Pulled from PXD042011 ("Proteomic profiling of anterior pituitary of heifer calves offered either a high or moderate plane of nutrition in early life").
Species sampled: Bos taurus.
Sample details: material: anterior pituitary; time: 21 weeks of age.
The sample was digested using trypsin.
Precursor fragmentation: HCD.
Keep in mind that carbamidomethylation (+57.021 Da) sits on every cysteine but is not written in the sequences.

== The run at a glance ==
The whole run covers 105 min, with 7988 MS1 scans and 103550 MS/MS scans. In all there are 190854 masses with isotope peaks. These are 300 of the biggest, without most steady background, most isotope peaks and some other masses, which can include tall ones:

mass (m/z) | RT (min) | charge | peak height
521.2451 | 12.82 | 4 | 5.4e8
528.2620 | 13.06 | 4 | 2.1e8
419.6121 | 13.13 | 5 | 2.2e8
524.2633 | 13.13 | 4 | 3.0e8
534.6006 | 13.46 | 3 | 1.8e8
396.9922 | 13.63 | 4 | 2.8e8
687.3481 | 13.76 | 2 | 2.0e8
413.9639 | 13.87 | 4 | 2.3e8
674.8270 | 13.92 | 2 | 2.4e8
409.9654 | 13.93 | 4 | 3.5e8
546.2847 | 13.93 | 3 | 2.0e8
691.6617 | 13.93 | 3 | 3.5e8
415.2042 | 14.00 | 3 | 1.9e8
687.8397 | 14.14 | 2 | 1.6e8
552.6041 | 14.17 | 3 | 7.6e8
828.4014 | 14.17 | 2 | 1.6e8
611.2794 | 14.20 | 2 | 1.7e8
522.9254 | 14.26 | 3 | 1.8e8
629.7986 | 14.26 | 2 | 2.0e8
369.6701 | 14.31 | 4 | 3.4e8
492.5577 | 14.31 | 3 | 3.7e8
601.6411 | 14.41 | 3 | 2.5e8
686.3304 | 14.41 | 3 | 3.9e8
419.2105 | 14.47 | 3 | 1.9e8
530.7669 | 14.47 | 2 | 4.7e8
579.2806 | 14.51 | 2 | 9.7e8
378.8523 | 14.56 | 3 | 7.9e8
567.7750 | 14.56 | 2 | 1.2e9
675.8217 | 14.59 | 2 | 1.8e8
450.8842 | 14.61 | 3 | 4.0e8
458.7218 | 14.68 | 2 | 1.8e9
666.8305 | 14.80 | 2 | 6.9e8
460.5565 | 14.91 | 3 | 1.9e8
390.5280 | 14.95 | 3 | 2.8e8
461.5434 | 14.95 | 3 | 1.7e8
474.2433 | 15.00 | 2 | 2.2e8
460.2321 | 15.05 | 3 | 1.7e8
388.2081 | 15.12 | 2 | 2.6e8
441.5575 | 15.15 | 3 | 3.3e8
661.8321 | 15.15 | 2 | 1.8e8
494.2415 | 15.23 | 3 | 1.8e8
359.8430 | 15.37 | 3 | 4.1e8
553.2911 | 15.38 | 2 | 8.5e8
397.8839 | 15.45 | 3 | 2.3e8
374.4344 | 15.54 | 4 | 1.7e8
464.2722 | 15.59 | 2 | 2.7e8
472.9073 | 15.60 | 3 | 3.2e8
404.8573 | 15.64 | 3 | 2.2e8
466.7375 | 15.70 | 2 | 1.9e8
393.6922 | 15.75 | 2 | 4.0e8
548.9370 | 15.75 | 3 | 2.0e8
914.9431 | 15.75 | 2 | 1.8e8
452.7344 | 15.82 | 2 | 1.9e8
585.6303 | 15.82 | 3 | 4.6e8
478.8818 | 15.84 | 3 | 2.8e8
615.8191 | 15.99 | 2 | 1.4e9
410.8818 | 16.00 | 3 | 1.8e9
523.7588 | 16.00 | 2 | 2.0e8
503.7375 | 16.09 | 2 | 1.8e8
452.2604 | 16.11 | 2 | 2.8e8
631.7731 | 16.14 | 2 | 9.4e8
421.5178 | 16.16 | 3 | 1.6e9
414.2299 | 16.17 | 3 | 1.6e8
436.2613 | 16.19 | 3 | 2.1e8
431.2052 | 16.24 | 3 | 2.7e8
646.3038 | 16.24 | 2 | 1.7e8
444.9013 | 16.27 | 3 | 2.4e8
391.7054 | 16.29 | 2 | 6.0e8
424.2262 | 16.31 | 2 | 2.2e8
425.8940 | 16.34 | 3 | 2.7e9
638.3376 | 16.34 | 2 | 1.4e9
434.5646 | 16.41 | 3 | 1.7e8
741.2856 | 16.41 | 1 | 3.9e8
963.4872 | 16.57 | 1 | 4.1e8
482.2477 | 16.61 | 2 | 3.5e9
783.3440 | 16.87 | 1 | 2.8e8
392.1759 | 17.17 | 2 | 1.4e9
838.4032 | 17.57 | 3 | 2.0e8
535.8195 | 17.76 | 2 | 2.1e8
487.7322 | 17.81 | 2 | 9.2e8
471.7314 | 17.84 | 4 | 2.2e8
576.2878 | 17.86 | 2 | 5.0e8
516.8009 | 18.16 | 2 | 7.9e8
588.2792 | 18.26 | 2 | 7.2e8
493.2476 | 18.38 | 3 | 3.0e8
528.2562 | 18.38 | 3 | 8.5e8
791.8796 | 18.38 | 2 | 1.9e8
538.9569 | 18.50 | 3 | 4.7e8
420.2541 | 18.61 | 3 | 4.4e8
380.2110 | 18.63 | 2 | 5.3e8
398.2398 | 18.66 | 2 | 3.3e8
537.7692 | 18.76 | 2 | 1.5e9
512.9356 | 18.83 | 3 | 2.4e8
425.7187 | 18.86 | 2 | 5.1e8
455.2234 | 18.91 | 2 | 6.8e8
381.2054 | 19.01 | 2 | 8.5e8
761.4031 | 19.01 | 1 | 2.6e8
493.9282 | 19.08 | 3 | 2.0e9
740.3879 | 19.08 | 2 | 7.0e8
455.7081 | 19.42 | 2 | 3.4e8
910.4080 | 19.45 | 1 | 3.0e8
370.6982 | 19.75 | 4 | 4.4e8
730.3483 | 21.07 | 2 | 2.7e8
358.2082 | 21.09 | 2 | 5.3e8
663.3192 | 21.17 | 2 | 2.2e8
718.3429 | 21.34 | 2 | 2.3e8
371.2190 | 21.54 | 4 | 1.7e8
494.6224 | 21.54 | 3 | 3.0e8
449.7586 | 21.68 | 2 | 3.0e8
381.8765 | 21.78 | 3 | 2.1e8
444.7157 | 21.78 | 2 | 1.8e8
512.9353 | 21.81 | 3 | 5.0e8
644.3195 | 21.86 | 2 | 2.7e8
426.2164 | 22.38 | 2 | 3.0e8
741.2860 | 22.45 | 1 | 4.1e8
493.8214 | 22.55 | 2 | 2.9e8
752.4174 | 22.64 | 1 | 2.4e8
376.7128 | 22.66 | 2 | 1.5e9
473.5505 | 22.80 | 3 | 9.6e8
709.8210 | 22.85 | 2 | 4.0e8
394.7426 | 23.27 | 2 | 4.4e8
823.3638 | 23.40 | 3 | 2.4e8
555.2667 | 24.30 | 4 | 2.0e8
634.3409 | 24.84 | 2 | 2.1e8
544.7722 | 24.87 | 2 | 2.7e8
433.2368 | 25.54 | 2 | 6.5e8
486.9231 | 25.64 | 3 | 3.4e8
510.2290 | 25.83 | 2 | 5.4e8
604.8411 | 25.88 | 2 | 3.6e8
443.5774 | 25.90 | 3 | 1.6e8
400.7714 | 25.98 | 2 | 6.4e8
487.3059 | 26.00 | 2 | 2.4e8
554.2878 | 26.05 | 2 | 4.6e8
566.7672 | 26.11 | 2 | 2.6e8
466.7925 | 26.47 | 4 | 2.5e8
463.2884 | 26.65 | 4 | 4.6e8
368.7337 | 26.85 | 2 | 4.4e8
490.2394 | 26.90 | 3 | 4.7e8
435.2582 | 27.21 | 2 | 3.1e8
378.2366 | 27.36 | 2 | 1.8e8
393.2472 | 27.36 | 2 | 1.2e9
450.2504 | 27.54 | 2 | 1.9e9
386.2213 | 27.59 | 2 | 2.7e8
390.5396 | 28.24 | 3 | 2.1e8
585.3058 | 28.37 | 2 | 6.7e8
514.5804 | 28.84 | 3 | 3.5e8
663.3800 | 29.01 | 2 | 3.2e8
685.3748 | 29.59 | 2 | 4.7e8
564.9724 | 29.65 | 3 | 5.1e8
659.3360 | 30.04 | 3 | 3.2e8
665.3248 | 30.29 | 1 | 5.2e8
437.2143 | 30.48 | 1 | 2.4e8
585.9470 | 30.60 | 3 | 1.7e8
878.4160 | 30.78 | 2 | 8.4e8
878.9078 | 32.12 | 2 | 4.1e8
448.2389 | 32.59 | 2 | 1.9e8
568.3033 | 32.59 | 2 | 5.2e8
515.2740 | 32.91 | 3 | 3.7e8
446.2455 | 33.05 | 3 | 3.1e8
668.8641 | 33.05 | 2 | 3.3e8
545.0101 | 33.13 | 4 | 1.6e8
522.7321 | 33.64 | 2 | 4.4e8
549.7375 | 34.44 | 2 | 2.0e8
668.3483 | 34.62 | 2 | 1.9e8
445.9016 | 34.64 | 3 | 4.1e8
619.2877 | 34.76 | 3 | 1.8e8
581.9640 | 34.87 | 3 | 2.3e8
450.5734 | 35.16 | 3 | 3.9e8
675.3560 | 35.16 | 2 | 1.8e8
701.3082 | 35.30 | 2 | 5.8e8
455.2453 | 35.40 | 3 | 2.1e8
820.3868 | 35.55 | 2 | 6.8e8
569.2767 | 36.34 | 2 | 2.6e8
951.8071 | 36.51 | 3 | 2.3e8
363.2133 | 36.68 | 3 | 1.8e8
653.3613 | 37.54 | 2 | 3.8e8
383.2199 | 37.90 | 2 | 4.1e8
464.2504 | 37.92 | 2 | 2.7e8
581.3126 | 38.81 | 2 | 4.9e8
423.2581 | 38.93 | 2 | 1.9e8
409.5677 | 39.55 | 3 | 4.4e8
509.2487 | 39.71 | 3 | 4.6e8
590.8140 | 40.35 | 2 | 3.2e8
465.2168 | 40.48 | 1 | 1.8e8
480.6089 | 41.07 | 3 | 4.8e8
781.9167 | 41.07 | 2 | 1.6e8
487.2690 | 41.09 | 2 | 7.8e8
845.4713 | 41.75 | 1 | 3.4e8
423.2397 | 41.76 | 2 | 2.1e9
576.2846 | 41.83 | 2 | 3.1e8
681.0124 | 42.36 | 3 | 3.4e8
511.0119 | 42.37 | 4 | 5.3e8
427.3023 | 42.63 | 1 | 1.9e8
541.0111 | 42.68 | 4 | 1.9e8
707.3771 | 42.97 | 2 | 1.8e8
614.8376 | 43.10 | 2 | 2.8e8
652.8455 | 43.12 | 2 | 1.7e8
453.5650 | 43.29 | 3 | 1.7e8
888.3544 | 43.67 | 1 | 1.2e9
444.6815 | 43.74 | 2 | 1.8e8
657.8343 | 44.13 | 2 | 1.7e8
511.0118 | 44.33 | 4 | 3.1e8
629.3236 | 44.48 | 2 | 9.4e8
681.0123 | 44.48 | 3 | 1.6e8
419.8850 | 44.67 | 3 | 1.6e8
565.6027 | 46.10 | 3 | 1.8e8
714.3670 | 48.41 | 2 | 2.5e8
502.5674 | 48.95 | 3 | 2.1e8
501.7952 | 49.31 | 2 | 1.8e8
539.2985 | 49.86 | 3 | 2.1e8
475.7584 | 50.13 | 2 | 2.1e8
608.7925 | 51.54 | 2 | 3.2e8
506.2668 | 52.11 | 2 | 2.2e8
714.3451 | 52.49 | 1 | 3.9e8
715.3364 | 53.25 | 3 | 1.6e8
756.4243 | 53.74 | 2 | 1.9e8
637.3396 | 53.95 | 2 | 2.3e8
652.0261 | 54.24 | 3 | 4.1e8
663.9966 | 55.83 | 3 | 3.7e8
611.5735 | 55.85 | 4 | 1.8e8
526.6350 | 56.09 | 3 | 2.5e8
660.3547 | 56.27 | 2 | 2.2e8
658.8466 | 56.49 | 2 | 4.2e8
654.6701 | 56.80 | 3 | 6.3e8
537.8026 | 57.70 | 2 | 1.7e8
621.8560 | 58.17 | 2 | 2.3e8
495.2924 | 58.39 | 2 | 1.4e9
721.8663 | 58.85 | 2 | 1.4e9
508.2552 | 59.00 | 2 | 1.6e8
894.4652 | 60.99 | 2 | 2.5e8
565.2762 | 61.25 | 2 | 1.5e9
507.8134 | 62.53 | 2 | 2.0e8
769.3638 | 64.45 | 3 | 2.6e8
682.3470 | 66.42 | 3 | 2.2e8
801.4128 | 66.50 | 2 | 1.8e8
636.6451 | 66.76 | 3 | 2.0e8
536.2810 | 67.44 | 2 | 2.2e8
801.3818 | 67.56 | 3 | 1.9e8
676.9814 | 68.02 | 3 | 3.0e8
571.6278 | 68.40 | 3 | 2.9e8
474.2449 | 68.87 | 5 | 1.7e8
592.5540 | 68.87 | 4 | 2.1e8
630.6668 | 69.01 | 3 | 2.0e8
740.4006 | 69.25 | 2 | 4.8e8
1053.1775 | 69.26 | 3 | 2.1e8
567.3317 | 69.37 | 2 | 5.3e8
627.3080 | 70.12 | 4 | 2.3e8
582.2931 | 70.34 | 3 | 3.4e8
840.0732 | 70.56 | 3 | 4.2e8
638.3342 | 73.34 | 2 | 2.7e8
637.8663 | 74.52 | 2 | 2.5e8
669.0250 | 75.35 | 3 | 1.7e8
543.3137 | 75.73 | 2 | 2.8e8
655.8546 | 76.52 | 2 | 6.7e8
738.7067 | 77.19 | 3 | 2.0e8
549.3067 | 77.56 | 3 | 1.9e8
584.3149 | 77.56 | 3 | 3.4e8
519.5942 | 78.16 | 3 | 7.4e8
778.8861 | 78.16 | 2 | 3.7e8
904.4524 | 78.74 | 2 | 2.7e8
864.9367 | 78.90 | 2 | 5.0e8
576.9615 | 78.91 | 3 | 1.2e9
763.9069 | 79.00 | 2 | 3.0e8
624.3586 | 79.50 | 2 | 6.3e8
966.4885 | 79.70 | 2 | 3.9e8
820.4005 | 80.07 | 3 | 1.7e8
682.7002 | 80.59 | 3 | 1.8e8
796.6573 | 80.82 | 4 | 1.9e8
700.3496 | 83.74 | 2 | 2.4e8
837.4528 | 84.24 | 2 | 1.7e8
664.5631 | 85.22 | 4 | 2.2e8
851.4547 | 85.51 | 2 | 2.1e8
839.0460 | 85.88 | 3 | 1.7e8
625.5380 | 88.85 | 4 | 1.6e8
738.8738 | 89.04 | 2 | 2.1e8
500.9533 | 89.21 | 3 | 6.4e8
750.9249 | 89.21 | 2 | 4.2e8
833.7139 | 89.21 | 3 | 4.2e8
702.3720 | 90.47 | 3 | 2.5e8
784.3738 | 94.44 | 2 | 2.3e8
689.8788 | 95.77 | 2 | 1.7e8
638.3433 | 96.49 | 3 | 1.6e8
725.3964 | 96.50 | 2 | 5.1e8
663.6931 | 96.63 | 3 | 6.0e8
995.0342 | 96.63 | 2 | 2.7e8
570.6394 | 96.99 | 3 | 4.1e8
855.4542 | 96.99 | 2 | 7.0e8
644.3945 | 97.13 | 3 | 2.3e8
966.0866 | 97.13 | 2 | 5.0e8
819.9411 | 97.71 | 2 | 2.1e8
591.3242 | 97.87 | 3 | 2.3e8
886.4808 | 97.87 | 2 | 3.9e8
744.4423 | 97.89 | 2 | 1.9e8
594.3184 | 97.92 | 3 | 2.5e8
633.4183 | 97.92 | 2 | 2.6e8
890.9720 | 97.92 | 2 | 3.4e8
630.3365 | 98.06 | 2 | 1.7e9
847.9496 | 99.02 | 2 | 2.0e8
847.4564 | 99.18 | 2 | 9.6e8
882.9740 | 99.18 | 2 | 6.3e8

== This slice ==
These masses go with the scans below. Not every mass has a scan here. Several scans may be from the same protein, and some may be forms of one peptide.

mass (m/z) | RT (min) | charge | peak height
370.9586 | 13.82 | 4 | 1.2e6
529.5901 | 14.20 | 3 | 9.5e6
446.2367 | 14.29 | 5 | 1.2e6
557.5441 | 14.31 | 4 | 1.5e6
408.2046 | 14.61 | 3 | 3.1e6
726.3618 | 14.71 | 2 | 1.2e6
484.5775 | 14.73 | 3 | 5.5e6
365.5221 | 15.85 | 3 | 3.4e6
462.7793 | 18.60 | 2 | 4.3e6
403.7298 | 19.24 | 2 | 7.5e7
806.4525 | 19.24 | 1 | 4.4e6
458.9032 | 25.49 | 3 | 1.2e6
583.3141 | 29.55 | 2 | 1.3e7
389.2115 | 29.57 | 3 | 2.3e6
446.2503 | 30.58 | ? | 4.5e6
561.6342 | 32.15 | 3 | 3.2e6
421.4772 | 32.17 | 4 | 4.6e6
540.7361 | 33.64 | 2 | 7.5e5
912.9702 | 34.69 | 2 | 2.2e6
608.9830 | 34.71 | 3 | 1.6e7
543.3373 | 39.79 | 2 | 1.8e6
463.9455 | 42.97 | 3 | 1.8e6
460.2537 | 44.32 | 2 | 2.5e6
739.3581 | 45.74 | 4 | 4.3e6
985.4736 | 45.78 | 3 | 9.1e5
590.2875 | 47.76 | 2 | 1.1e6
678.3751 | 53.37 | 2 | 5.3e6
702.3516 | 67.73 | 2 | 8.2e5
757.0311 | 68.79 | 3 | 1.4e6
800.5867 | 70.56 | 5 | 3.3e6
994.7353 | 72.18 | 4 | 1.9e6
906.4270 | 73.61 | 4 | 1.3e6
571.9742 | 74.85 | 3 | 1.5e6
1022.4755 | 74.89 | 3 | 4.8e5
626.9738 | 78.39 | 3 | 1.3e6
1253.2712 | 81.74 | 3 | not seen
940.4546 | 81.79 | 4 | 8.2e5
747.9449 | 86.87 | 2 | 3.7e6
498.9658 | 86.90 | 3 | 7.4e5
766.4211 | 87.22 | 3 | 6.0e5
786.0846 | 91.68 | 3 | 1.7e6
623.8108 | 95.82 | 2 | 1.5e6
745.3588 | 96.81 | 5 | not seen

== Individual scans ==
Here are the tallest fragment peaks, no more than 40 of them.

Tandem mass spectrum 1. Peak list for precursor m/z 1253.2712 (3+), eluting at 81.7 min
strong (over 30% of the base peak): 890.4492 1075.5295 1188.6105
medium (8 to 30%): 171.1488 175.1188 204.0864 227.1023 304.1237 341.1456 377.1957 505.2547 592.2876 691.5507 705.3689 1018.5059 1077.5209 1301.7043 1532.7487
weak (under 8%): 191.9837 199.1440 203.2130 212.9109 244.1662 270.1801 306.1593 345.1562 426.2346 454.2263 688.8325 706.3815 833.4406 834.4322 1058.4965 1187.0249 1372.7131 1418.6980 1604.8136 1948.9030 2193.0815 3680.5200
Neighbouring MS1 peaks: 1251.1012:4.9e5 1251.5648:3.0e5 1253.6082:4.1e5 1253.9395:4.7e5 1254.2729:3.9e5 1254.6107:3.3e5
Identified fragments: y1 = 175.1188, y2 = 306.1593, y3 = 377.1957, y4 = 505.2547, y5 = 592.2876, y6 = 705.3689, y8 = 890.4492, y9 = 1018.5059, y10 = 1075.5295, y11 = 1188.6105, y12 = 1301.7043, y14 = 1532.7487, b2 = 199.1440, y10-NH3 = 1058.4965, a2 = 171.1488, int(PE) = 227.1023, int(PEN) = 341.1456, int(CAL) = 345.1562, int(PENL) = 454.2263
Top hit: VVPENLGLQEGTHELCYNTACALIGQGQLSQAMR [very likely, 90%]

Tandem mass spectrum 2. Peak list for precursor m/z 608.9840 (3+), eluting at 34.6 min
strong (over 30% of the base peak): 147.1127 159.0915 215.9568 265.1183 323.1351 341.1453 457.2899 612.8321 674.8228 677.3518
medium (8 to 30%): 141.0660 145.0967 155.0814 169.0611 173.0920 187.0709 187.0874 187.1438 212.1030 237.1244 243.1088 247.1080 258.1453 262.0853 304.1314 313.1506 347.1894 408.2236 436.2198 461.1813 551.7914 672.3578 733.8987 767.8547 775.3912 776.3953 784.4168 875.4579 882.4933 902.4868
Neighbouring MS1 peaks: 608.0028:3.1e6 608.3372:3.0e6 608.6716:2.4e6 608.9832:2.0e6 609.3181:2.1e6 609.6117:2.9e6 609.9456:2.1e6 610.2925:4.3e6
Identified fragments: y1 = 147.1127, y3 = 347.1894, y6 = 672.3578, y8 = 882.4933, y11 2+ = 612.8321, y12 2+ = 677.3518, y13 2+ = 733.8987, y14 2+ = 784.4168, b2 = 187.0709, b15 2+ = 775.3912, y2-H2O = 258.1453, b2-H2O = 169.0611, b4-H2O = 341.1453
Top hit: EGATLEGERPLPVEAEK [near certain, 99%]

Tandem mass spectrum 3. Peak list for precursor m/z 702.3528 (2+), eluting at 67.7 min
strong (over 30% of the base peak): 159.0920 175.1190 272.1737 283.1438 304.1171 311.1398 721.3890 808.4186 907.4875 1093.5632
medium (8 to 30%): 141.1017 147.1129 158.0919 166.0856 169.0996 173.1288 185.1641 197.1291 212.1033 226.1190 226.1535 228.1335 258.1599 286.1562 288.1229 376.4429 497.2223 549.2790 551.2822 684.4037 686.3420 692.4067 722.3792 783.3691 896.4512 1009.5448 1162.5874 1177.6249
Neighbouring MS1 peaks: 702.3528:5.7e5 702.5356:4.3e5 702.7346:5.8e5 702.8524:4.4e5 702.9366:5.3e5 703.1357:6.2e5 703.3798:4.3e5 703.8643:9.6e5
Identified fragments: y1 = 175.1190, y5 = 551.2822, y7 = 721.3890, y8 = 808.4186, y9 = 907.4875, y10 = 1093.5632, b2 = 311.1398, b3 = 497.2223, y1-NH3 = 158.0919, y2-H2O = 258.1599, a2 = 283.1438, int(WV) = 286.1562, immonium W = 159.0920
Top hit: YFWVSGLSSTTR [near certain, 99%]

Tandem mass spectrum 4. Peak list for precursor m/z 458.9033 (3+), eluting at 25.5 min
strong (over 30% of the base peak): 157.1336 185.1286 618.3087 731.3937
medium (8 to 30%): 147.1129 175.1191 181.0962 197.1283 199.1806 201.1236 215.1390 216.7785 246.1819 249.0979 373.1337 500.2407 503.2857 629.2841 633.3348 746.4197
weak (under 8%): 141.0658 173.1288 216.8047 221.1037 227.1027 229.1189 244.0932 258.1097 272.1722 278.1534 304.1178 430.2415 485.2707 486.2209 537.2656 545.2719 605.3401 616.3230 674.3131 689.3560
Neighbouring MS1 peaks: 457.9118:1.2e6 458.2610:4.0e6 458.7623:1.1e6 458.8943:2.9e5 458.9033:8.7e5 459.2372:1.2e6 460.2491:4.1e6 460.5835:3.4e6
Identified fragments: y1 = 175.1191, y4 = 500.2407, y5 = 629.2841, b5 = 633.3348, b6 = 746.4197, b4-NH3 = 545.2719, a5 = 605.3401
Top hit: YRELAIEGMHR [very likely, 90%]

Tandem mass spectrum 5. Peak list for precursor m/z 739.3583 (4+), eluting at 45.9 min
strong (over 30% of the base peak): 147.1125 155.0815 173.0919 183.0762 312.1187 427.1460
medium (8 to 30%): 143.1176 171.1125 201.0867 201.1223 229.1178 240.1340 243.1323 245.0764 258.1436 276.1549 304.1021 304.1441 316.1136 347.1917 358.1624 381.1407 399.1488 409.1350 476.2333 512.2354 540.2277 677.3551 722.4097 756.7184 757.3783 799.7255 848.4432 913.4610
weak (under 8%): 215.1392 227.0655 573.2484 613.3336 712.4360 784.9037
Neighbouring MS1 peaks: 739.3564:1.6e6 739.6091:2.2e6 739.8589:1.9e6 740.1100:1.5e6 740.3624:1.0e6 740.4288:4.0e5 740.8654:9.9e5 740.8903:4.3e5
Against scan 2, the neutral mass is about 1129.47 Da heavier. Shared peaks include that scan's y1, y3 and y12 2+.
Identified fragments: y1 = 147.1125, y2 = 276.1549, y3 = 347.1917, y4 = 476.2333, y12 2+ = 677.3551, y16 2+ = 848.4432, y21 3+ = 756.7184, y22 3+ = 799.7255, b2 = 201.0867, y2-H2O = 258.1436, b2-H2O = 183.0762, b3-H2O = 312.1187, b4-H2O = 427.1460, b5-H2O = 540.2277, a2 = 173.0919, int(DL-CO) = 201.1223, int(TL) = 215.1392, int(ED-H2O) = 227.0655, int(DL) = 229.1178, int(LE) = 243.1323, int(ED) = 245.0764, int(AED) = 316.1136, int(EDL) = 358.1624
Top hit: EAEDLEGEEKEGATLEGERPLPVEAEK [very likely, 90%]

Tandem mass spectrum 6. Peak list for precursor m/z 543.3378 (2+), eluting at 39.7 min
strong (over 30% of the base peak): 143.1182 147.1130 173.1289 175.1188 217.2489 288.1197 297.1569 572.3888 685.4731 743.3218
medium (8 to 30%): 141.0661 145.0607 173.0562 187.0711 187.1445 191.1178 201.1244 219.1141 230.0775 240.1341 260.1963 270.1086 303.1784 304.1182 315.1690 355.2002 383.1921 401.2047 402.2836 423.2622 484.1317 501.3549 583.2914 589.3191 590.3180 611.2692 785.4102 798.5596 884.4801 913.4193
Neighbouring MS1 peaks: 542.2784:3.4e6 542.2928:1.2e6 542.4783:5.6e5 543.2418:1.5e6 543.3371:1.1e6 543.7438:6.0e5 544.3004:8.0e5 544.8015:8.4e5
Identified fragments: y1 = 175.1188, y3 = 402.2836, y4 = 501.3549, y5 = 572.3888, y6 = 685.4731, y7 = 798.5596, b2 = 187.0711, b3 = 288.1197, b4 = 401.2047, b3-H2O = 270.1086, b4-H2O = 383.1921
Top hit: ADTLLAVVKR [near certain, 99%]

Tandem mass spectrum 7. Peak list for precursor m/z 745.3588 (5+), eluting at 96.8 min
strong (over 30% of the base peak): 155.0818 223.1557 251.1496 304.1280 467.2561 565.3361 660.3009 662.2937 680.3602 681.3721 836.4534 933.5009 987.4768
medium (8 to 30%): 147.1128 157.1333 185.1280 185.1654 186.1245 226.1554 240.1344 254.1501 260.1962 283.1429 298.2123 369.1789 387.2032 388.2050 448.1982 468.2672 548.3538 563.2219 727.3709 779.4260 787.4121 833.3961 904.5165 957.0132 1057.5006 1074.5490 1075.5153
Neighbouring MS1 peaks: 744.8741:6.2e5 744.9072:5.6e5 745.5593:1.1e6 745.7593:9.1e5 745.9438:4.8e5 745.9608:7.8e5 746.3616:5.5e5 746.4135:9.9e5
Identified fragments: y1 = 147.1128, y2 = 260.1962, y5 = 565.3361, y6 = 680.3602, y7 = 779.4260, y8 = 836.4534, y9 = 933.5009, y9 2+ = 467.2561, y15 2+ = 787.4121, b3 = 448.1982, b4 = 563.2219, b5 = 662.2937, a2 = 283.1429, int(PG) = 155.0818, int(PGV) = 254.1501, int(PGVD) = 369.1789
Top hit: YFHDVPFEAHFASELPDFHVVSSMPGVDGFTLK [very likely, 90%]

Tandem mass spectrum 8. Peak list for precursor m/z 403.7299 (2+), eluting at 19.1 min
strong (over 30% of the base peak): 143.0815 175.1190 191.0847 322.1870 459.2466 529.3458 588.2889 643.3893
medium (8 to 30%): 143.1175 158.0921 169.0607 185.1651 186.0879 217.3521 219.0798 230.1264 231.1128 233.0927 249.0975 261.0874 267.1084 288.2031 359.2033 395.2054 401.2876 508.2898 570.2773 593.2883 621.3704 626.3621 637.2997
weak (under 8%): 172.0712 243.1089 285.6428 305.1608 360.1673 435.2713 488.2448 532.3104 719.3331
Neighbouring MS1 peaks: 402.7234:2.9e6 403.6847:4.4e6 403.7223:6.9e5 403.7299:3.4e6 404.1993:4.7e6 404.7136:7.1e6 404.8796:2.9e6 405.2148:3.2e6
Identified fragments: y1 = 175.1190, y3 = 395.2054, y4 = 508.2898, y5 = 621.3704, b2 = 186.0879, b2-NH3 = 169.0607, a2 = 158.0921
Top hit: GQILYGR [very likely, 95%]

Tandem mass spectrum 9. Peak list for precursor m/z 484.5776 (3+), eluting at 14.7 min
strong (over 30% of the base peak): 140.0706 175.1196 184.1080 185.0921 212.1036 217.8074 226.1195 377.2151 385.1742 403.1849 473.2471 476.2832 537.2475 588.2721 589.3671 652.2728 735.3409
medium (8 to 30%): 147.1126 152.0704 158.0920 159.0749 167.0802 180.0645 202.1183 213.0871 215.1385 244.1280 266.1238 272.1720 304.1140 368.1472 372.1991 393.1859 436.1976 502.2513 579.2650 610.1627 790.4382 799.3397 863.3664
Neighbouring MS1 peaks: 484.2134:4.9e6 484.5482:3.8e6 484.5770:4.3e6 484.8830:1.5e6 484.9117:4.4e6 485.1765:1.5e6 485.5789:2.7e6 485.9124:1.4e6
Identified fragments: y1 = 175.1196, y3 = 377.2151, y4 = 476.2832, y5 = 589.3671, y7 = 790.4382, b2 = 266.1238, b3 = 403.1849, b4 = 502.2513, b7 = 863.3664, y1-NH3 = 158.0920, b3-H2O = 385.1742
Top hit: HQHVCSNLVTTR [near certain, 99%]

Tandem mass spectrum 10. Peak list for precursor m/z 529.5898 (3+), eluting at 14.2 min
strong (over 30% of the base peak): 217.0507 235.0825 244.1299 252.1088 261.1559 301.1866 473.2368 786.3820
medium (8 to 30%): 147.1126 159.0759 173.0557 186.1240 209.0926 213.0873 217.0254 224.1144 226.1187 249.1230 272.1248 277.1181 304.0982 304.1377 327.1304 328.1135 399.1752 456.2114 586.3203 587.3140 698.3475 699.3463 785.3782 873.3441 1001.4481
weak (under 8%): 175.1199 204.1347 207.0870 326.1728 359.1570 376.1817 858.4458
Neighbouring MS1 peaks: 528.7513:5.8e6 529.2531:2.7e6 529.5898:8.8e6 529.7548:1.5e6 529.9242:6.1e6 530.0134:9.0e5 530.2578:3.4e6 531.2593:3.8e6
Identified fragments: y1 = 147.1126, y2 = 261.1559, y3 = 376.1817, y4 = 473.2368, y5 = 586.3203, b2 = 252.1088, b3 = 399.1752, b8 = 873.3441, b9 = 1001.4481, y2-NH3 = 244.1299, y3-NH3 = 359.1570, y4-NH3 = 456.2114, b2-NH3 = 235.0825, a2 = 224.1144, int(GK) = 186.1240, int(PD) = 213.0873, int(FE-CO) = 249.1230, int(FE) = 277.1181, int(LPD) = 326.1728, int(PDN) = 327.1304
Top hit: NHFESNSGKLPDNK [near certain, 99%]

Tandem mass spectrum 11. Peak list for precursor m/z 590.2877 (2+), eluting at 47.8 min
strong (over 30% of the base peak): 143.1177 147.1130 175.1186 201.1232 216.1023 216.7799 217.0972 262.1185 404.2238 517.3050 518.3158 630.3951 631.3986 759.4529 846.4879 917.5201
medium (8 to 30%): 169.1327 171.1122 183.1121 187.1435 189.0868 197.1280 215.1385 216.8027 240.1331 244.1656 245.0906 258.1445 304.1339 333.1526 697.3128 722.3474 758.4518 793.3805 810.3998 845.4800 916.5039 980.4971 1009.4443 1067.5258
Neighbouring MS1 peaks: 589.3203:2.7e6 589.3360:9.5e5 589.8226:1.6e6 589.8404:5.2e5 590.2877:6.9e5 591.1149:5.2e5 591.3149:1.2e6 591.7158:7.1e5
Identified fragments: y1 = 175.1186, y6 = 722.3474, y7 = 793.3805, b2 = 171.1122, b3 = 258.1445, b3-H2O = 240.1331, a2 = 143.1177
Top hit: GISEAGFLDDR [likely, 75%]; alternatively something else [long shot, 25%]
Further peaks fit a co-eluting peptide: FNASQLITQR [z=2] - b2 = 262.1185, b3 = 333.1526, y3 = 404.2238, y4 = 517.3050, y5 = 630.3951, y6 = 758.4518, y7 = 845.4800

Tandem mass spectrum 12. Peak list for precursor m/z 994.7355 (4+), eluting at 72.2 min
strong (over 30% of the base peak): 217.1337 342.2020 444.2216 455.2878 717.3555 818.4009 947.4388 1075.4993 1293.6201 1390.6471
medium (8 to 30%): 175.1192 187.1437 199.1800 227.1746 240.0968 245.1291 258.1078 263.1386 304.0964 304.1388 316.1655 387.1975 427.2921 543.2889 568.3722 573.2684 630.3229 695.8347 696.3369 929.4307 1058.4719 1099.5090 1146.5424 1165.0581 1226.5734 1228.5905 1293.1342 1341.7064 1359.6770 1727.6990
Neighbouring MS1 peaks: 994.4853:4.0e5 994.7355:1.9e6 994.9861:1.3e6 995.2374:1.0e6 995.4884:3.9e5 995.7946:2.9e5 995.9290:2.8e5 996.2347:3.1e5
Identified fragments: y1 = 175.1192, y3 = 387.1975, y4 = 444.2216, y5 = 543.2889, y6 = 630.3229, y7 = 717.3555, y8 = 818.4009, y9 = 947.4388, y10 = 1075.4993, y11 = 1146.5424, y12 = 1293.6201, y13 = 1390.6471, y13 2+ = 695.8347, b2 = 227.1746, b3 = 342.2020, b4 = 455.2878, b5 = 568.3722, b12 = 1359.6770, b23 2+ = 1293.1342, y5-H2O 2+ = 263.1386, y9-H2O = 929.4307, y10-NH3 = 1058.4719, a2 = 199.1800, a4 = 427.2921, int(PF-CO) = 217.1337, int(EQ-H2O) = 240.0968, int(PF) = 245.1291, int(EQ) = 258.1078, int(PFA) = 316.1655, int(PFAQE) = 573.2684, y13 2+ isotope = 696.3369
Top hit: ILDILGETCKSEPVKEEGSELEQPFAQETSSVGPDR via the M+1 peak [very likely, 90%]

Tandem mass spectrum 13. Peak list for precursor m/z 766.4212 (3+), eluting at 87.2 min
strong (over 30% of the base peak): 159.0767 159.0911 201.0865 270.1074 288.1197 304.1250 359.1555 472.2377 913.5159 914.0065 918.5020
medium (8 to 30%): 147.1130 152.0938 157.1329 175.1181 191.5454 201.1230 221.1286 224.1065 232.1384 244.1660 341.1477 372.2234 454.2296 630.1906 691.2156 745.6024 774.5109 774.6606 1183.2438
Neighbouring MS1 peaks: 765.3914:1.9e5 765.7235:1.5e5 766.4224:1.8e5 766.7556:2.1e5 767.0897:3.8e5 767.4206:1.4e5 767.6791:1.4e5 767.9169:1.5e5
Identified fragments: y1 = 175.1181, y2 = 232.1384, y16 2+ = 913.5159, b2 = 159.0767, b3 = 288.1197, b4 = 359.1555, b5 = 472.2377, b3-H2O = 270.1074, b4-H2O = 341.1477, b5-H2O = 454.2296, int(EA) = 201.0865, int(VT) = 201.1230
Top hit: ASEALPELLRPVTPITTFEGR [very likely, 90%]

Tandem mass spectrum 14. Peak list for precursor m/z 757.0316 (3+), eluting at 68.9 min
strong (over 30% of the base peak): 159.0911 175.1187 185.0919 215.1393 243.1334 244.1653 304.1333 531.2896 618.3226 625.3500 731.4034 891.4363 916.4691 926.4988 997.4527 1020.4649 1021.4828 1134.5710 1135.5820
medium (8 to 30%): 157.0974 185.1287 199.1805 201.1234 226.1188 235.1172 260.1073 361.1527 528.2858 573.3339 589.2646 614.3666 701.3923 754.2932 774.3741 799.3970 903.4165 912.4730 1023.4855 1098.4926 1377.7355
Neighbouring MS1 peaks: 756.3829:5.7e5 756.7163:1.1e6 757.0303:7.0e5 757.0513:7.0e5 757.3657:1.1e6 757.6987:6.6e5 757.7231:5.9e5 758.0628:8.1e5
Identified fragments: y2 = 244.1653, y4 = 528.2858, y5 = 625.3500, y8 = 997.4527, y9 = 1098.4926, b2 = 185.0919, b6 = 589.2646, b8 = 799.3970, b9 = 912.4730, a2 = 157.0974, int(CVT) = 361.1527, int(PCDPHF) = 754.2932
Top hit: SPSPGYPLICVTPCDPHFPK [very likely, 90%]
Further peaks fit a co-eluting peptide: IIGVHQEDELLECLSPATSR [z=3] - y1 = 175.1187, y5 = 531.2896, y6 = 618.3226, y7 = 731.4034, y8 = 891.4363, b10 = 1134.5710

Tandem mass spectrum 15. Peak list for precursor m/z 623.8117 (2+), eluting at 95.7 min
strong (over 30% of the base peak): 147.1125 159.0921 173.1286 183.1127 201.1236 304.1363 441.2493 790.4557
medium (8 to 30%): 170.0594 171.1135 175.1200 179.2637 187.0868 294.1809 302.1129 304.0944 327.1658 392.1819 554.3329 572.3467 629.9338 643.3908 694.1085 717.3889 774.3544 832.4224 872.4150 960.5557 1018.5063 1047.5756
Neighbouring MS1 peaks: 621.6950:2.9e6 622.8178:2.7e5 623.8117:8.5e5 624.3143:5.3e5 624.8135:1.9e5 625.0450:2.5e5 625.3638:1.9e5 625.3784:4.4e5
Identified fragments: y1 = 147.1125, y2 = 294.1809, y3 = 441.2493, y4 = 554.3329, y5 = 717.3889, y6 = 832.4224, y7 = 1018.5063, a2 = 201.1236, int(WD) = 302.1129, int(DYI) = 392.1819, immonium W = 159.0921
Top hit: EVWDYIFFK [near certain, 99%]

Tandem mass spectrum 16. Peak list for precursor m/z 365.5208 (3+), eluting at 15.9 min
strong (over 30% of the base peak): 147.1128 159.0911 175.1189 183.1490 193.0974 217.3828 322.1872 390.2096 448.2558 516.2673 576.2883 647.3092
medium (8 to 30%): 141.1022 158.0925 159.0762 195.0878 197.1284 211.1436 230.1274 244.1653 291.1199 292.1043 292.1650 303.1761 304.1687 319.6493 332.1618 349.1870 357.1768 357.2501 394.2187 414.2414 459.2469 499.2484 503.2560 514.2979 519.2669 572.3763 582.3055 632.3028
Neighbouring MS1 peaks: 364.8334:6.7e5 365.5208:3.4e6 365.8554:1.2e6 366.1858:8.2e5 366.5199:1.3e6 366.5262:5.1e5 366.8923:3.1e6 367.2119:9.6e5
Identified fragments: y1 = 175.1189, y3 = 303.1761, y4 = 390.2096, y5 = 576.2883, y6 2+ = 357.1768, y9 2+ = 499.2484, b2 = 211.1436, b5 = 519.2669, y1-NH3 = 158.0925, a2 = 183.1490, immonium W = 159.0911
Top hit: PLGNHWSGAR [near certain, 99%]

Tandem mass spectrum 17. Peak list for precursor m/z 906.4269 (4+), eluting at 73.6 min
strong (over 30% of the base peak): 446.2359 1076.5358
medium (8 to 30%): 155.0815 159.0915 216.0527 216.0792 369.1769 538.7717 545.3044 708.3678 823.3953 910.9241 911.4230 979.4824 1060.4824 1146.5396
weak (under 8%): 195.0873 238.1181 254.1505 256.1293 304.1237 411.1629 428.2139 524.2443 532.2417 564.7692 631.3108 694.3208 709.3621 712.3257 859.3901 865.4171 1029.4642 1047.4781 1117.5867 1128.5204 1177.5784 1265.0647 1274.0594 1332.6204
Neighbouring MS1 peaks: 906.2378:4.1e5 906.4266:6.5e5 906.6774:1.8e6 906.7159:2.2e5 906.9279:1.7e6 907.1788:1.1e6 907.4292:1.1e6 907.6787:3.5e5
Identified fragments: y4 = 446.2359, y5 = 545.3044, y6 = 708.3678, y7 = 823.3953, y9 = 979.4824, y10 = 1076.5358, y10 2+ = 538.7717, y11 = 1177.5784, b2 = 195.0873, b4 = 411.1629, b5 = 524.2443, b7 = 712.3257, b8 = 859.3901, b10 = 1047.4781, b11 = 1146.5396, b12 = 1332.6204, b16 2+ = 910.9241, b19 2+ = 1060.4824, b7-H2O = 694.3208, b10-H2O = 1029.4642, b11-H2O = 1128.5204, b11-H2O 2+ = 564.7692, b24-H2O 2+ = 1265.0647, int(PG) = 155.0815, int(PAS-H2O) = 238.1181, int(PGV) = 254.1505, int(PAS) = 256.1293, int(PGVD) = 369.1769, int(PASAT) = 428.2139, int(PGVDY) = 532.2417, int(PGVDYV) = 631.3108, immonium W = 159.0915, b16 2+ isotope = 911.4230
Top hit: HGTDLSTFTSVWCATRPSDPASATPGVDYVPSSR [near certain, 99%]

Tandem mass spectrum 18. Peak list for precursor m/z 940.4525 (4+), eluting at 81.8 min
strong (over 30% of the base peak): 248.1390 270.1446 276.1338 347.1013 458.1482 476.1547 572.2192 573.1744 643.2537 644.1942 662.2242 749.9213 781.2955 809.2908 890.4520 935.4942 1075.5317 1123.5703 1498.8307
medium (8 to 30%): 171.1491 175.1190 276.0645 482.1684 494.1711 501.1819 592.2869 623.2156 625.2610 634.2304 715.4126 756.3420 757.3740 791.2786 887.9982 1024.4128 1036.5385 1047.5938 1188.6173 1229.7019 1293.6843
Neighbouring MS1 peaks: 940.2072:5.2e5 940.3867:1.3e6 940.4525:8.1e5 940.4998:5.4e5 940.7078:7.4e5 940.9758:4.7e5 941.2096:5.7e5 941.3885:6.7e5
Identified fragments: y1 = 175.1190, y5 = 592.2869, y8 = 890.4520, y10 = 1075.5317, y11 = 1188.6173, a2 = 171.1491
Top hit: VVPENLGLQEGTHELCYN[+0.9840]TACALIGQGQLSQAMR [long shot, 25%]; alternatively VVPEN[+0.9840]LGLQEGTHELCYNTACALIGQGQLSQAMR [long shot, 25%]; alternatively VVPENLGLQ[+0.9840]EGTHELCYNTACALIGQGQLSQAMR [long shot, 5%]; alternatively something else [toss-up, 45%]

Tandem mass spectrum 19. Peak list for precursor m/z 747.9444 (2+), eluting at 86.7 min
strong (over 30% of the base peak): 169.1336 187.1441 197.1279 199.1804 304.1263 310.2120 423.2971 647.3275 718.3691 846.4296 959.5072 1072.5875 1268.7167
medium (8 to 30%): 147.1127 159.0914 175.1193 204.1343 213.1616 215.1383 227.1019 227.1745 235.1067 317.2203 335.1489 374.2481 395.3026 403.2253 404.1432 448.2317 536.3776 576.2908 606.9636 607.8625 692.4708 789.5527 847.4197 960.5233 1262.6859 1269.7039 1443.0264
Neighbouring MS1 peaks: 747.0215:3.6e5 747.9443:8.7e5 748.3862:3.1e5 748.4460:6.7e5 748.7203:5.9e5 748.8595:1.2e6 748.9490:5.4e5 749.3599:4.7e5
Identified fragments: y1 = 175.1193, y2 = 335.1489, y3 = 448.2317, y4 = 576.2908, y5 = 647.3275, y6 = 718.3691, y7 = 846.4296, y8 = 959.5072, y9 = 1072.5875, y11 = 1268.7167, b2 = 227.1745, b4 = 423.2971, b5 = 536.3776, a2 = 199.1804, a4 = 395.3026, int(PV-CO) = 169.1336, int(PV) = 197.1279, int(LPV) = 310.2120
Top hit: LLPVLIQAAQLCR [near certain, 99%]

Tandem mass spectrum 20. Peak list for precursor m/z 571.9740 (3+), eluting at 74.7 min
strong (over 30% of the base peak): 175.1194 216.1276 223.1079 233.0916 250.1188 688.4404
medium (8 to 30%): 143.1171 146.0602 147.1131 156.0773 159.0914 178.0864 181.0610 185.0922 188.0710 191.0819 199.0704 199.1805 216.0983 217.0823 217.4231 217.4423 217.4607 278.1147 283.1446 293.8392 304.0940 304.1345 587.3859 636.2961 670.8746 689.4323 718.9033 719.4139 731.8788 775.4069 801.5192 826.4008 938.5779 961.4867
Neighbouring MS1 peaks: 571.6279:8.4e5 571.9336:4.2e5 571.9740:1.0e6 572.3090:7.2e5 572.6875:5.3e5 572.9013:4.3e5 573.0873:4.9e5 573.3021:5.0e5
Identified fragments: y1 = 175.1194, y5 = 587.3859, y6 = 688.4404, y7 = 801.5192, y8 = 938.5779, y12 2+ = 718.9033, b2 = 278.1147, a2 = 250.1188, immonium W = 159.0914
Top hit: NYPSWQHITLSVLR [very likely, 90%]

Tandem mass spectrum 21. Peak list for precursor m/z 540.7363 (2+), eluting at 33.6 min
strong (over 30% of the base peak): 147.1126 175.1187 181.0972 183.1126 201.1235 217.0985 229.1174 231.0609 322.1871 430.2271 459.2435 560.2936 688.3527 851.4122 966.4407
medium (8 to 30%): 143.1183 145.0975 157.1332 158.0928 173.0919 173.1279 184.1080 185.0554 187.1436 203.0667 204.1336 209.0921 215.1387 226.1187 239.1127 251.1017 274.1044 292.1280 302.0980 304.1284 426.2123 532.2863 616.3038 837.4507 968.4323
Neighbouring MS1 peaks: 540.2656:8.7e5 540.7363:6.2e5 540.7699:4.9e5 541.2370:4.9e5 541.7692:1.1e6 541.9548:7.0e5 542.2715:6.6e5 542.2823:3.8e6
Identified fragments: y1 = 147.1126, y2 = 204.1336, y4 = 430.2271, y5 = 616.3038, b2 = 231.0609, b3 = 302.0980, a2 = 203.0667, a3 = 274.1044
Top hit: DDAYWPEGK [near certain, 99%]

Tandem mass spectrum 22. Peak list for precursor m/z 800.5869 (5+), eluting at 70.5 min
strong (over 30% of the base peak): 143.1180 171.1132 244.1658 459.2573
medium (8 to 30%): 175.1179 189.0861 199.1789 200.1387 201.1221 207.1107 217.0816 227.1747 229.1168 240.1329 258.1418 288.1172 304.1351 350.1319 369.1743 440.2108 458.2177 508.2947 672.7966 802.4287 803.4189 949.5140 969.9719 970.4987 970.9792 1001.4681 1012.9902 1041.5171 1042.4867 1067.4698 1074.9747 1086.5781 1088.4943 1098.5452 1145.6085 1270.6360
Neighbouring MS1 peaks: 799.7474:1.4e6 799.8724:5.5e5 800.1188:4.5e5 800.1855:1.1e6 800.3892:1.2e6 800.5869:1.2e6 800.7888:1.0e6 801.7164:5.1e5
Identified fragments: y2 = 244.1658, y7 = 802.4287, y17 2+ = 1012.9902, y18 2+ = 1041.5171, b2 = 171.1132, b3 = 258.1418, b5 = 458.2177, b3-H2O = 240.1329, b4-H2O = 369.1743, b5-H2O = 440.2108, a2 = 143.1180, int(SEA) = 288.1172, int(FDS) = 350.1319
Top hit: GISEAGFLDDRVHDSMALGPGYDRPFQFDSSVREPK via the M+3 peak [toss-up, 60%]; alternatively something else [toss-up, 40%]

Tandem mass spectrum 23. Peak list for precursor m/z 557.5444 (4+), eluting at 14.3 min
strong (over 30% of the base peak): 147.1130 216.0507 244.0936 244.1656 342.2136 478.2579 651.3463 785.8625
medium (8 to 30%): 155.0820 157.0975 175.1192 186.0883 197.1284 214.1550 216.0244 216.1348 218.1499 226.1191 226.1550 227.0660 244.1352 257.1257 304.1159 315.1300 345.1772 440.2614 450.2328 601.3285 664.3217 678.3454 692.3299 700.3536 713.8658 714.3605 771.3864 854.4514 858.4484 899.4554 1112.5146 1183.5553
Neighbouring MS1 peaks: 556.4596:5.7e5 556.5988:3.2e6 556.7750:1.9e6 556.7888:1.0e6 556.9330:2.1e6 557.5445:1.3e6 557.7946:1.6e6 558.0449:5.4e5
Identified fragments: y1 = 147.1130, y2 = 218.1499, y7 = 854.4514, y18 3+ = 700.3536, b3 = 345.1772, b5 = 601.3285
Top hit: KTDKQPPEKPSHCTIYVAK [very likely, 90%]

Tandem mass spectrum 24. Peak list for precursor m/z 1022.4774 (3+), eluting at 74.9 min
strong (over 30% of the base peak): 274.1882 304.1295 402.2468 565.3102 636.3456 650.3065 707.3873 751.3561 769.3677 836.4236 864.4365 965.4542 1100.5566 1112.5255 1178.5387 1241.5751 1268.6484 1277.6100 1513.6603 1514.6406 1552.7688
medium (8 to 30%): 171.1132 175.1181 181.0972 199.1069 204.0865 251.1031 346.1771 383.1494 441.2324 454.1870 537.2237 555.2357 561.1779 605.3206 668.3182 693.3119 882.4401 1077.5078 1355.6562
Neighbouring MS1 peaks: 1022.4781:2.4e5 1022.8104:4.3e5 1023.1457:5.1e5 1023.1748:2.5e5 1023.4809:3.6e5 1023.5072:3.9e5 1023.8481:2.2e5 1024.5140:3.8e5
Identified fragments: y1 = 175.1181, y2 = 274.1882, y3 = 402.2468, y4 = 565.3102, y5 = 636.3456, y6 = 707.3873, y7 = 836.4236, y8 = 965.4542, y9 = 1112.5255, y10 = 1241.5751, y13 = 1552.7688, b3 = 383.1494, b4 = 454.1870, b5 = 555.2357, b6 = 668.3182, b7 = 769.3677, b8 = 882.4401, b14 = 1513.6603, b5-H2O = 537.2237, b6-H2O = 650.3065, b7-H2O = 751.3561, b8-H2O = 864.4365, int(PT-CO) = 171.1132, int(PT-H2O) = 181.0972, int(PT) = 199.1069, int(PTIE) = 441.2324
Top hit: NHMATITISNDEDAPTIEFEEAAYQVR [near certain, 99%]

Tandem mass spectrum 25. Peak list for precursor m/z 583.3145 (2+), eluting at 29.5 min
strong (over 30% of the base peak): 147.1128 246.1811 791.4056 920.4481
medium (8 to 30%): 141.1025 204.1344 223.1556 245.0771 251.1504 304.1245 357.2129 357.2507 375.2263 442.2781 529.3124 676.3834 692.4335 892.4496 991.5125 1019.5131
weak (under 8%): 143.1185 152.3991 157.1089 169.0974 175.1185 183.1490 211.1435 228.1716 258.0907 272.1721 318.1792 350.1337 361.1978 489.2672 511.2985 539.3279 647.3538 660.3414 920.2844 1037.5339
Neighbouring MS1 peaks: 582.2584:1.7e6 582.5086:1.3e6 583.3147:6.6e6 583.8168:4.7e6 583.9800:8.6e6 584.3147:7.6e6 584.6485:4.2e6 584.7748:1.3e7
Identified fragments: y1 = 147.1128, y2 = 246.1811, y3 = 375.2263, b4 = 442.2781, b5 = 529.3124, b6 = 676.3834, b7 = 791.4056, b8 = 920.4481, b9 = 1019.5131, y2-H2O = 228.1716, y3-H2O = 357.2129, y9-H2O = 991.5125, b5-H2O = 511.2985, a8 = 892.4496, int(DE) = 245.0771, int(SFD) = 350.1337
Top hit: RSVVSFDEVK [near certain, 99%]

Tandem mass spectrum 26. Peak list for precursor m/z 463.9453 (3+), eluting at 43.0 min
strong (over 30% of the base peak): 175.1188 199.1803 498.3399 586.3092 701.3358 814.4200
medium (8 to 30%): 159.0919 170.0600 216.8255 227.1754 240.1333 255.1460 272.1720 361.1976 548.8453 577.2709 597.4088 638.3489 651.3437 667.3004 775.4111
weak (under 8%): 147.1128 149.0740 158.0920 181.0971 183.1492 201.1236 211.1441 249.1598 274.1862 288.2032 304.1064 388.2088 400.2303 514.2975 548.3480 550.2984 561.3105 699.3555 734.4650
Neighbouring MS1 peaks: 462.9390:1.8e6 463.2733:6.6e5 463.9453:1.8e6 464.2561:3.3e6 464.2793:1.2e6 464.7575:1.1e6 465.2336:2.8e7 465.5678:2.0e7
Identified fragments: y1 = 175.1188, y2 = 288.2032, y4 = 498.3399, y5 = 597.4088, y6 = 734.4650, y1-NH3 = 158.0920, b2-H2O = 240.1333, b6-H2O = 638.3489, b7-H2O = 775.4111, b7-H2O 2+ = 388.2088
Top hit: EKEGVLHVPIIR [very likely, 90%]
Further peaks fit a co-eluting peptide: ILDWQPR [z=2] - b2 = 227.1754, y2 = 272.1720, y3 = 400.2303, y4 = 586.3092, y5 = 701.3358, y6 = 814.4200

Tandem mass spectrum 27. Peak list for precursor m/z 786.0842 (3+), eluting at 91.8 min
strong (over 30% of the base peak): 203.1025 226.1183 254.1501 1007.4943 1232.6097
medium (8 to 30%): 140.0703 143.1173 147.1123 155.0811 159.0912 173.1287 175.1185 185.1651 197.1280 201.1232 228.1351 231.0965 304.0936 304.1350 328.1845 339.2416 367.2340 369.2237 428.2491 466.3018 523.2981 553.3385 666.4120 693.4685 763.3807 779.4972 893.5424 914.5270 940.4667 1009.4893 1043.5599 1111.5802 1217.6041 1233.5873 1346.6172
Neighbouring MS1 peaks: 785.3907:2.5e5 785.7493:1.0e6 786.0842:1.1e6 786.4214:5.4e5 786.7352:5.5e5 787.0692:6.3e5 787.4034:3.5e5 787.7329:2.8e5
Identified fragments: y1 = 147.1123, y7 = 763.3807, y9 = 1007.4943, y11 = 1232.6097, b2 = 231.0965, a2 = 203.1025, int(PGV) = 254.1501, int(PGVL) = 367.2340, int(SLLN) = 428.2491, int(PGVLV) = 466.3018, int(PGVLVS) = 553.3385
Top hit: TEPGVLVSLLNPQPFSGHFSTK via the M+1 peak [toss-up, 60%]; alternatively something else [toss-up, 40%]

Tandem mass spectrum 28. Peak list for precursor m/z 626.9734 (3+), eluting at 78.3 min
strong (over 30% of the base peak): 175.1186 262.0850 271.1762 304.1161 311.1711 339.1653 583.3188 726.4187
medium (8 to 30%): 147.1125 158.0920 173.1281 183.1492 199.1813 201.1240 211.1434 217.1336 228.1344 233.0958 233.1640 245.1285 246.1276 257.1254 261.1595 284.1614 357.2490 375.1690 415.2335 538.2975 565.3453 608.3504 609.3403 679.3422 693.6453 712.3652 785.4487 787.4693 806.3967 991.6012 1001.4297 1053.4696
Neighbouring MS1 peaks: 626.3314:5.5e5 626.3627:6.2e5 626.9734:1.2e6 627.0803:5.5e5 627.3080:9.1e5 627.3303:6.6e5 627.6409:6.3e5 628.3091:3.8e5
Identified fragments: y1 = 147.1125, y3 = 357.2490, y12 2+ = 679.3422, b2 = 262.0850, b3 = 375.1690
Top hit: TCLFPFGLHCTGMPIK [very likely, 90%]

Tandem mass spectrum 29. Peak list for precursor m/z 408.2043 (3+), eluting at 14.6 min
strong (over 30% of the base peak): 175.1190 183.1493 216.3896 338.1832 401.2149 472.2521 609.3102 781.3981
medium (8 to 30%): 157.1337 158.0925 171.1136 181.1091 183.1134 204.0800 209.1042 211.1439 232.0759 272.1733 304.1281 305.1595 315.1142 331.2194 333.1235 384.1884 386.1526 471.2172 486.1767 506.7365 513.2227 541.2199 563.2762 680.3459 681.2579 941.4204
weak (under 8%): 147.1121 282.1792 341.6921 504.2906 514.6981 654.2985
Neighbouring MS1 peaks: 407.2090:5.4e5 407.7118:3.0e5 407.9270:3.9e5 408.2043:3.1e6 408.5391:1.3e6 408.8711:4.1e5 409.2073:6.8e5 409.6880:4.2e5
Identified fragments: y1 = 175.1190, y3 = 401.2149, y4 = 472.2521, y5 = 609.3102, y5 2+ = 305.1595, y6 = 680.3459, y7 = 781.3981, y8 = 941.4204, y8 2+ = 471.2172, y9 2+ = 506.7365, y10 2+ = 563.2762, b2 = 211.1439, b3 = 282.1792, y1-NH3 = 158.0925, y3-NH3 = 384.1884, a2 = 183.1493, int(AH-CO) = 181.1091, int(AC-CO) = 204.0800, int(AH) = 209.1042, int(AC) = 232.0759, int(ACT-H2O) = 315.1142, int(ACT) = 333.1235
Top hit: PLACTAHAPER [near certain, 99%]

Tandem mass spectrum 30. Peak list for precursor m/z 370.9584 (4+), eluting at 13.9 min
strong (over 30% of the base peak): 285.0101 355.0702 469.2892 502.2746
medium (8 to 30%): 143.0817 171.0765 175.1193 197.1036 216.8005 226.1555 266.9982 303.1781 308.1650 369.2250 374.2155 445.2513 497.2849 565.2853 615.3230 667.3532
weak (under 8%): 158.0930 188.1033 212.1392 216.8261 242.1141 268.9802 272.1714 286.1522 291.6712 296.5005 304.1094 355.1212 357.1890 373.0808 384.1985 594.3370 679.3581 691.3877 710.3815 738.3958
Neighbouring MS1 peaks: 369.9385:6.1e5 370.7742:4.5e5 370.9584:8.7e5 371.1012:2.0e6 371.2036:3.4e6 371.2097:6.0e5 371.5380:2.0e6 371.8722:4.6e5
Identified fragments: y1 = 175.1193, y2 = 272.1714, y3 = 369.2250, y4 = 497.2849, y5 = 594.3370, y6 = 691.3877, b5 = 565.2853, b8 3+ = 296.5005, y1-NH3 = 158.0930
Top hit: HREAAPKPPQPPR [near certain, 99%]

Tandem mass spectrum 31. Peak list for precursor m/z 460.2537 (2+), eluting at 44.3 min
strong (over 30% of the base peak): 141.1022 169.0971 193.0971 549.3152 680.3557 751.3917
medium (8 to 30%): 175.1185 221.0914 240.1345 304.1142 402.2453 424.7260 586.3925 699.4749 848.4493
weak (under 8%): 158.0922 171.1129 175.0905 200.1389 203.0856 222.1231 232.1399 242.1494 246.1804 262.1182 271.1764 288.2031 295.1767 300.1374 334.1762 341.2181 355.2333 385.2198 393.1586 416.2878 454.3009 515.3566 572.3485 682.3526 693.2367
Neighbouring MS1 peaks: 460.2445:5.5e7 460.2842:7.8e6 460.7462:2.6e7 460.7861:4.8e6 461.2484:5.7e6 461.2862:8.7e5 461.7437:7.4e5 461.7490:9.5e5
Identified fragments: y1 = 175.1185, y2 = 288.2031, y3 = 402.2453, b2 = 242.1494, y1-NH3 = 158.0922, y2-NH3 = 271.1764, y3-NH3 = 385.2198
Top hit: QLFENLR [toss-up, 55%]; alternatively something else [toss-up, 45%]

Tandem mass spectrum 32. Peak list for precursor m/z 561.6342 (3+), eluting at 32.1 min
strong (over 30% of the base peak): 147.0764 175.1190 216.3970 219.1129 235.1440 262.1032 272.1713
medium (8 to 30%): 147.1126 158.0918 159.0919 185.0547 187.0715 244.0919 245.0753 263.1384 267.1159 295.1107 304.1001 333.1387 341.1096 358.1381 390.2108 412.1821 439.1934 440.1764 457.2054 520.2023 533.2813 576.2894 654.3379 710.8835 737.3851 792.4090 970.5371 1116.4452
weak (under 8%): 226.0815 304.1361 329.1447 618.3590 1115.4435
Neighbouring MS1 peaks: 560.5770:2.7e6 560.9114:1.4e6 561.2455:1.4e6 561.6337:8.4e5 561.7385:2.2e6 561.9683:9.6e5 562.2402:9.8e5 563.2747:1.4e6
Against scan 16, the neutral mass is about 588.34 Da heavier. The peaks in common include that scan's y1, y4 and y5.
Identified fragments: y1 = 175.1190, y4 = 390.2108, y5 = 576.2894, y12 2+ = 654.3379, y13 2+ = 710.8835, y14 2+ = 792.4090, b2 = 263.1384, b9 = 970.5371, y1-NH3 = 158.0918, a2 = 235.1440, immonium W = 159.0919
Top hit: VYLGRPLGNHWSGAR [near certain, 99%]

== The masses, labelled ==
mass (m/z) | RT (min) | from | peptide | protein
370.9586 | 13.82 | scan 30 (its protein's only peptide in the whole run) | HREAAPKPPQPPR | DPY19L1 (rests on one peptide)
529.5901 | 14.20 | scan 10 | NHFESNSGKLPDNK | LARS1
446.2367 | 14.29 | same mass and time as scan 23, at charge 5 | KTDKQPPEKPSHCTIYVAK | LARS1
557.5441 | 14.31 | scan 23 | KTDKQPPEKPSHCTIYVAK | LARS1
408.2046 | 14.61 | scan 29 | PLACTAHAPER | FRAS1
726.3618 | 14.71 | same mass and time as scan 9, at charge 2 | HQHVCSNLVTTR | FRAS1
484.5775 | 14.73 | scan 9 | HQHVCSNLVTTR | FRAS1
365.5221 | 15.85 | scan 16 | PLGNHWSGAR | FRAS1
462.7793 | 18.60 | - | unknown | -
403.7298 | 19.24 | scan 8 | GQILYGR | FRAS1
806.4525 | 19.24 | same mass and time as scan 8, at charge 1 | GQILYGR | FRAS1
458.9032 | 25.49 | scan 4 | YRELAIEGMHR | LARS1
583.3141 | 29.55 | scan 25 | RSVVSFDEVK | SAFB
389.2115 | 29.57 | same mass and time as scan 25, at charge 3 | RSVVSFDEVK | SAFB
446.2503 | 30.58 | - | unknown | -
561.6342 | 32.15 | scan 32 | VYLGRPLGNHWSGAR | FRAS1
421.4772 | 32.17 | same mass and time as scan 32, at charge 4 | VYLGRPLGNHWSGAR | FRAS1
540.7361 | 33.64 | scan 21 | DDAYWPEGK | a variant or close relative of SAFB
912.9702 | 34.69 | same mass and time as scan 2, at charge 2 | EGATLEGERPLPVEAEK | HDGF
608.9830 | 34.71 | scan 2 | EGATLEGERPLPVEAEK | HDGF
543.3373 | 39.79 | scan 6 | ADTLLAVVKR | SAFB
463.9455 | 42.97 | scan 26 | EKEGVLHVPIIR | FRAS1
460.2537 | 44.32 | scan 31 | QLFENLR (uncertain) | PGM2, if the peptide is right
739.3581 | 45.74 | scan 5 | EAEDLEGEEKEGATLEGERPLPVEAEK | HDGF
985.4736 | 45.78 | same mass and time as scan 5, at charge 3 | EAEDLEGEEKEGATLEGERPLPVEAEK | HDGF
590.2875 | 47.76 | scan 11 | GISEAGFLDDR (uncertain) | FRAS1, if the peptide is right
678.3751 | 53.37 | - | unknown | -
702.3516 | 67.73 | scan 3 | YFWVSGLSSTTR | a variant or close relative of SAFB
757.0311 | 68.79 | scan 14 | SPSPGYPLICVTPCDPHFPK | FRAS1
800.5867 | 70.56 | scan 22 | GISEAGFLDDRVHDSMALGPGYDRPFQFDSSVREPK via the M+3 peak (uncertain) | FRAS1, if the peptide is right
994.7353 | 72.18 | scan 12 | ILDILGETCKSEPVKEEGSELEQPFAQETSSVGPDR via the M+1 peak | SAFB
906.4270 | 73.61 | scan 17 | HGTDLSTFTSVWCATRPSDPASATPGVDYVPSSR | FRAS1
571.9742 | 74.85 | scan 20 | NYPSWQHITLSVLR | LARS1
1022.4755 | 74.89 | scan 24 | NHMATITISNDEDAPTIEFEEAAYQVR | FRAS1
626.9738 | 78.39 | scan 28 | TCLFPFGLHCTGMPIK | LARS1
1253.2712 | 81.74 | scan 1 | VVPENLGLQEGTHELCYNTACALIGQGQLSQAMR | SRP72
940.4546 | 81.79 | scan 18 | VVPENLGLQEGTHELCYN[+0.9840]TACALIGQGQLSQAMR (only a guess) | SRP72, if the peptide is right
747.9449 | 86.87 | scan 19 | LLPVLIQAAQLCR | SRP72
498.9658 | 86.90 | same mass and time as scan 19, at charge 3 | LLPVLIQAAQLCR | SRP72
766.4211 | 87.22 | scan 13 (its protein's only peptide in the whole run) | ASEALPELLRPVTPITTFEGR | STRADA (rests on one peptide)
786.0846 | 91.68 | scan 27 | TEPGVLVSLLNPQPFSGHFSTK via the M+1 peak (uncertain) | LARS1, if the peptide is right
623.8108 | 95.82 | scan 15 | EVWDYIFFK | LARS1
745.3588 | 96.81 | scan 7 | YFHDVPFEAHFASELPDFHVVSSMPGVDGFTLK | FRAS1

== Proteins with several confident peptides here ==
- Scans 1 and 19: 2 peptides of Signal recognition particle subunit SRP72 (SRP72, E1BB38). These scans cover residues 164-197 and 338-350 of its 671 residues. Scan 18 may belong here too.
- Scans 2 and 5: 2 peptides of Hepatoma-derived growth factor (HDGF, Q9XSK7). These scans cover residues 171-197 of its 239 residues.
- Scans 3, 6, 12, 21 and 25: 5 peptides of Scaffold attachment factor B (SAFB, A0AAF6DM79) or of its close relatives.
- Scans 4, 10, 15, 20, 23 and 28: 6 peptides of Leucine--tRNA ligase, cytoplasmic (LARS1, A0A3S5ZPT9). These scans cover residues 83-98, 633-641, 835-845 and 924-970 of its 1176 residues. Scan 27 may belong here too.
- Scans 7, 8, 9, 14, 16, 17, 24, 26, 29 and 32: 10 peptides of Fraser extracellular matrix complex subunit 1 (FRAS1, F1N740). These scans cover residues 2822-2855, 2930-2941, 3006-3020, 3024-3050, 3187-3206, 3372-3383, 3630-3640, 3696-3702 and 3775-3807 of its 4010 residues. Scans 11 and 22 may belong here too.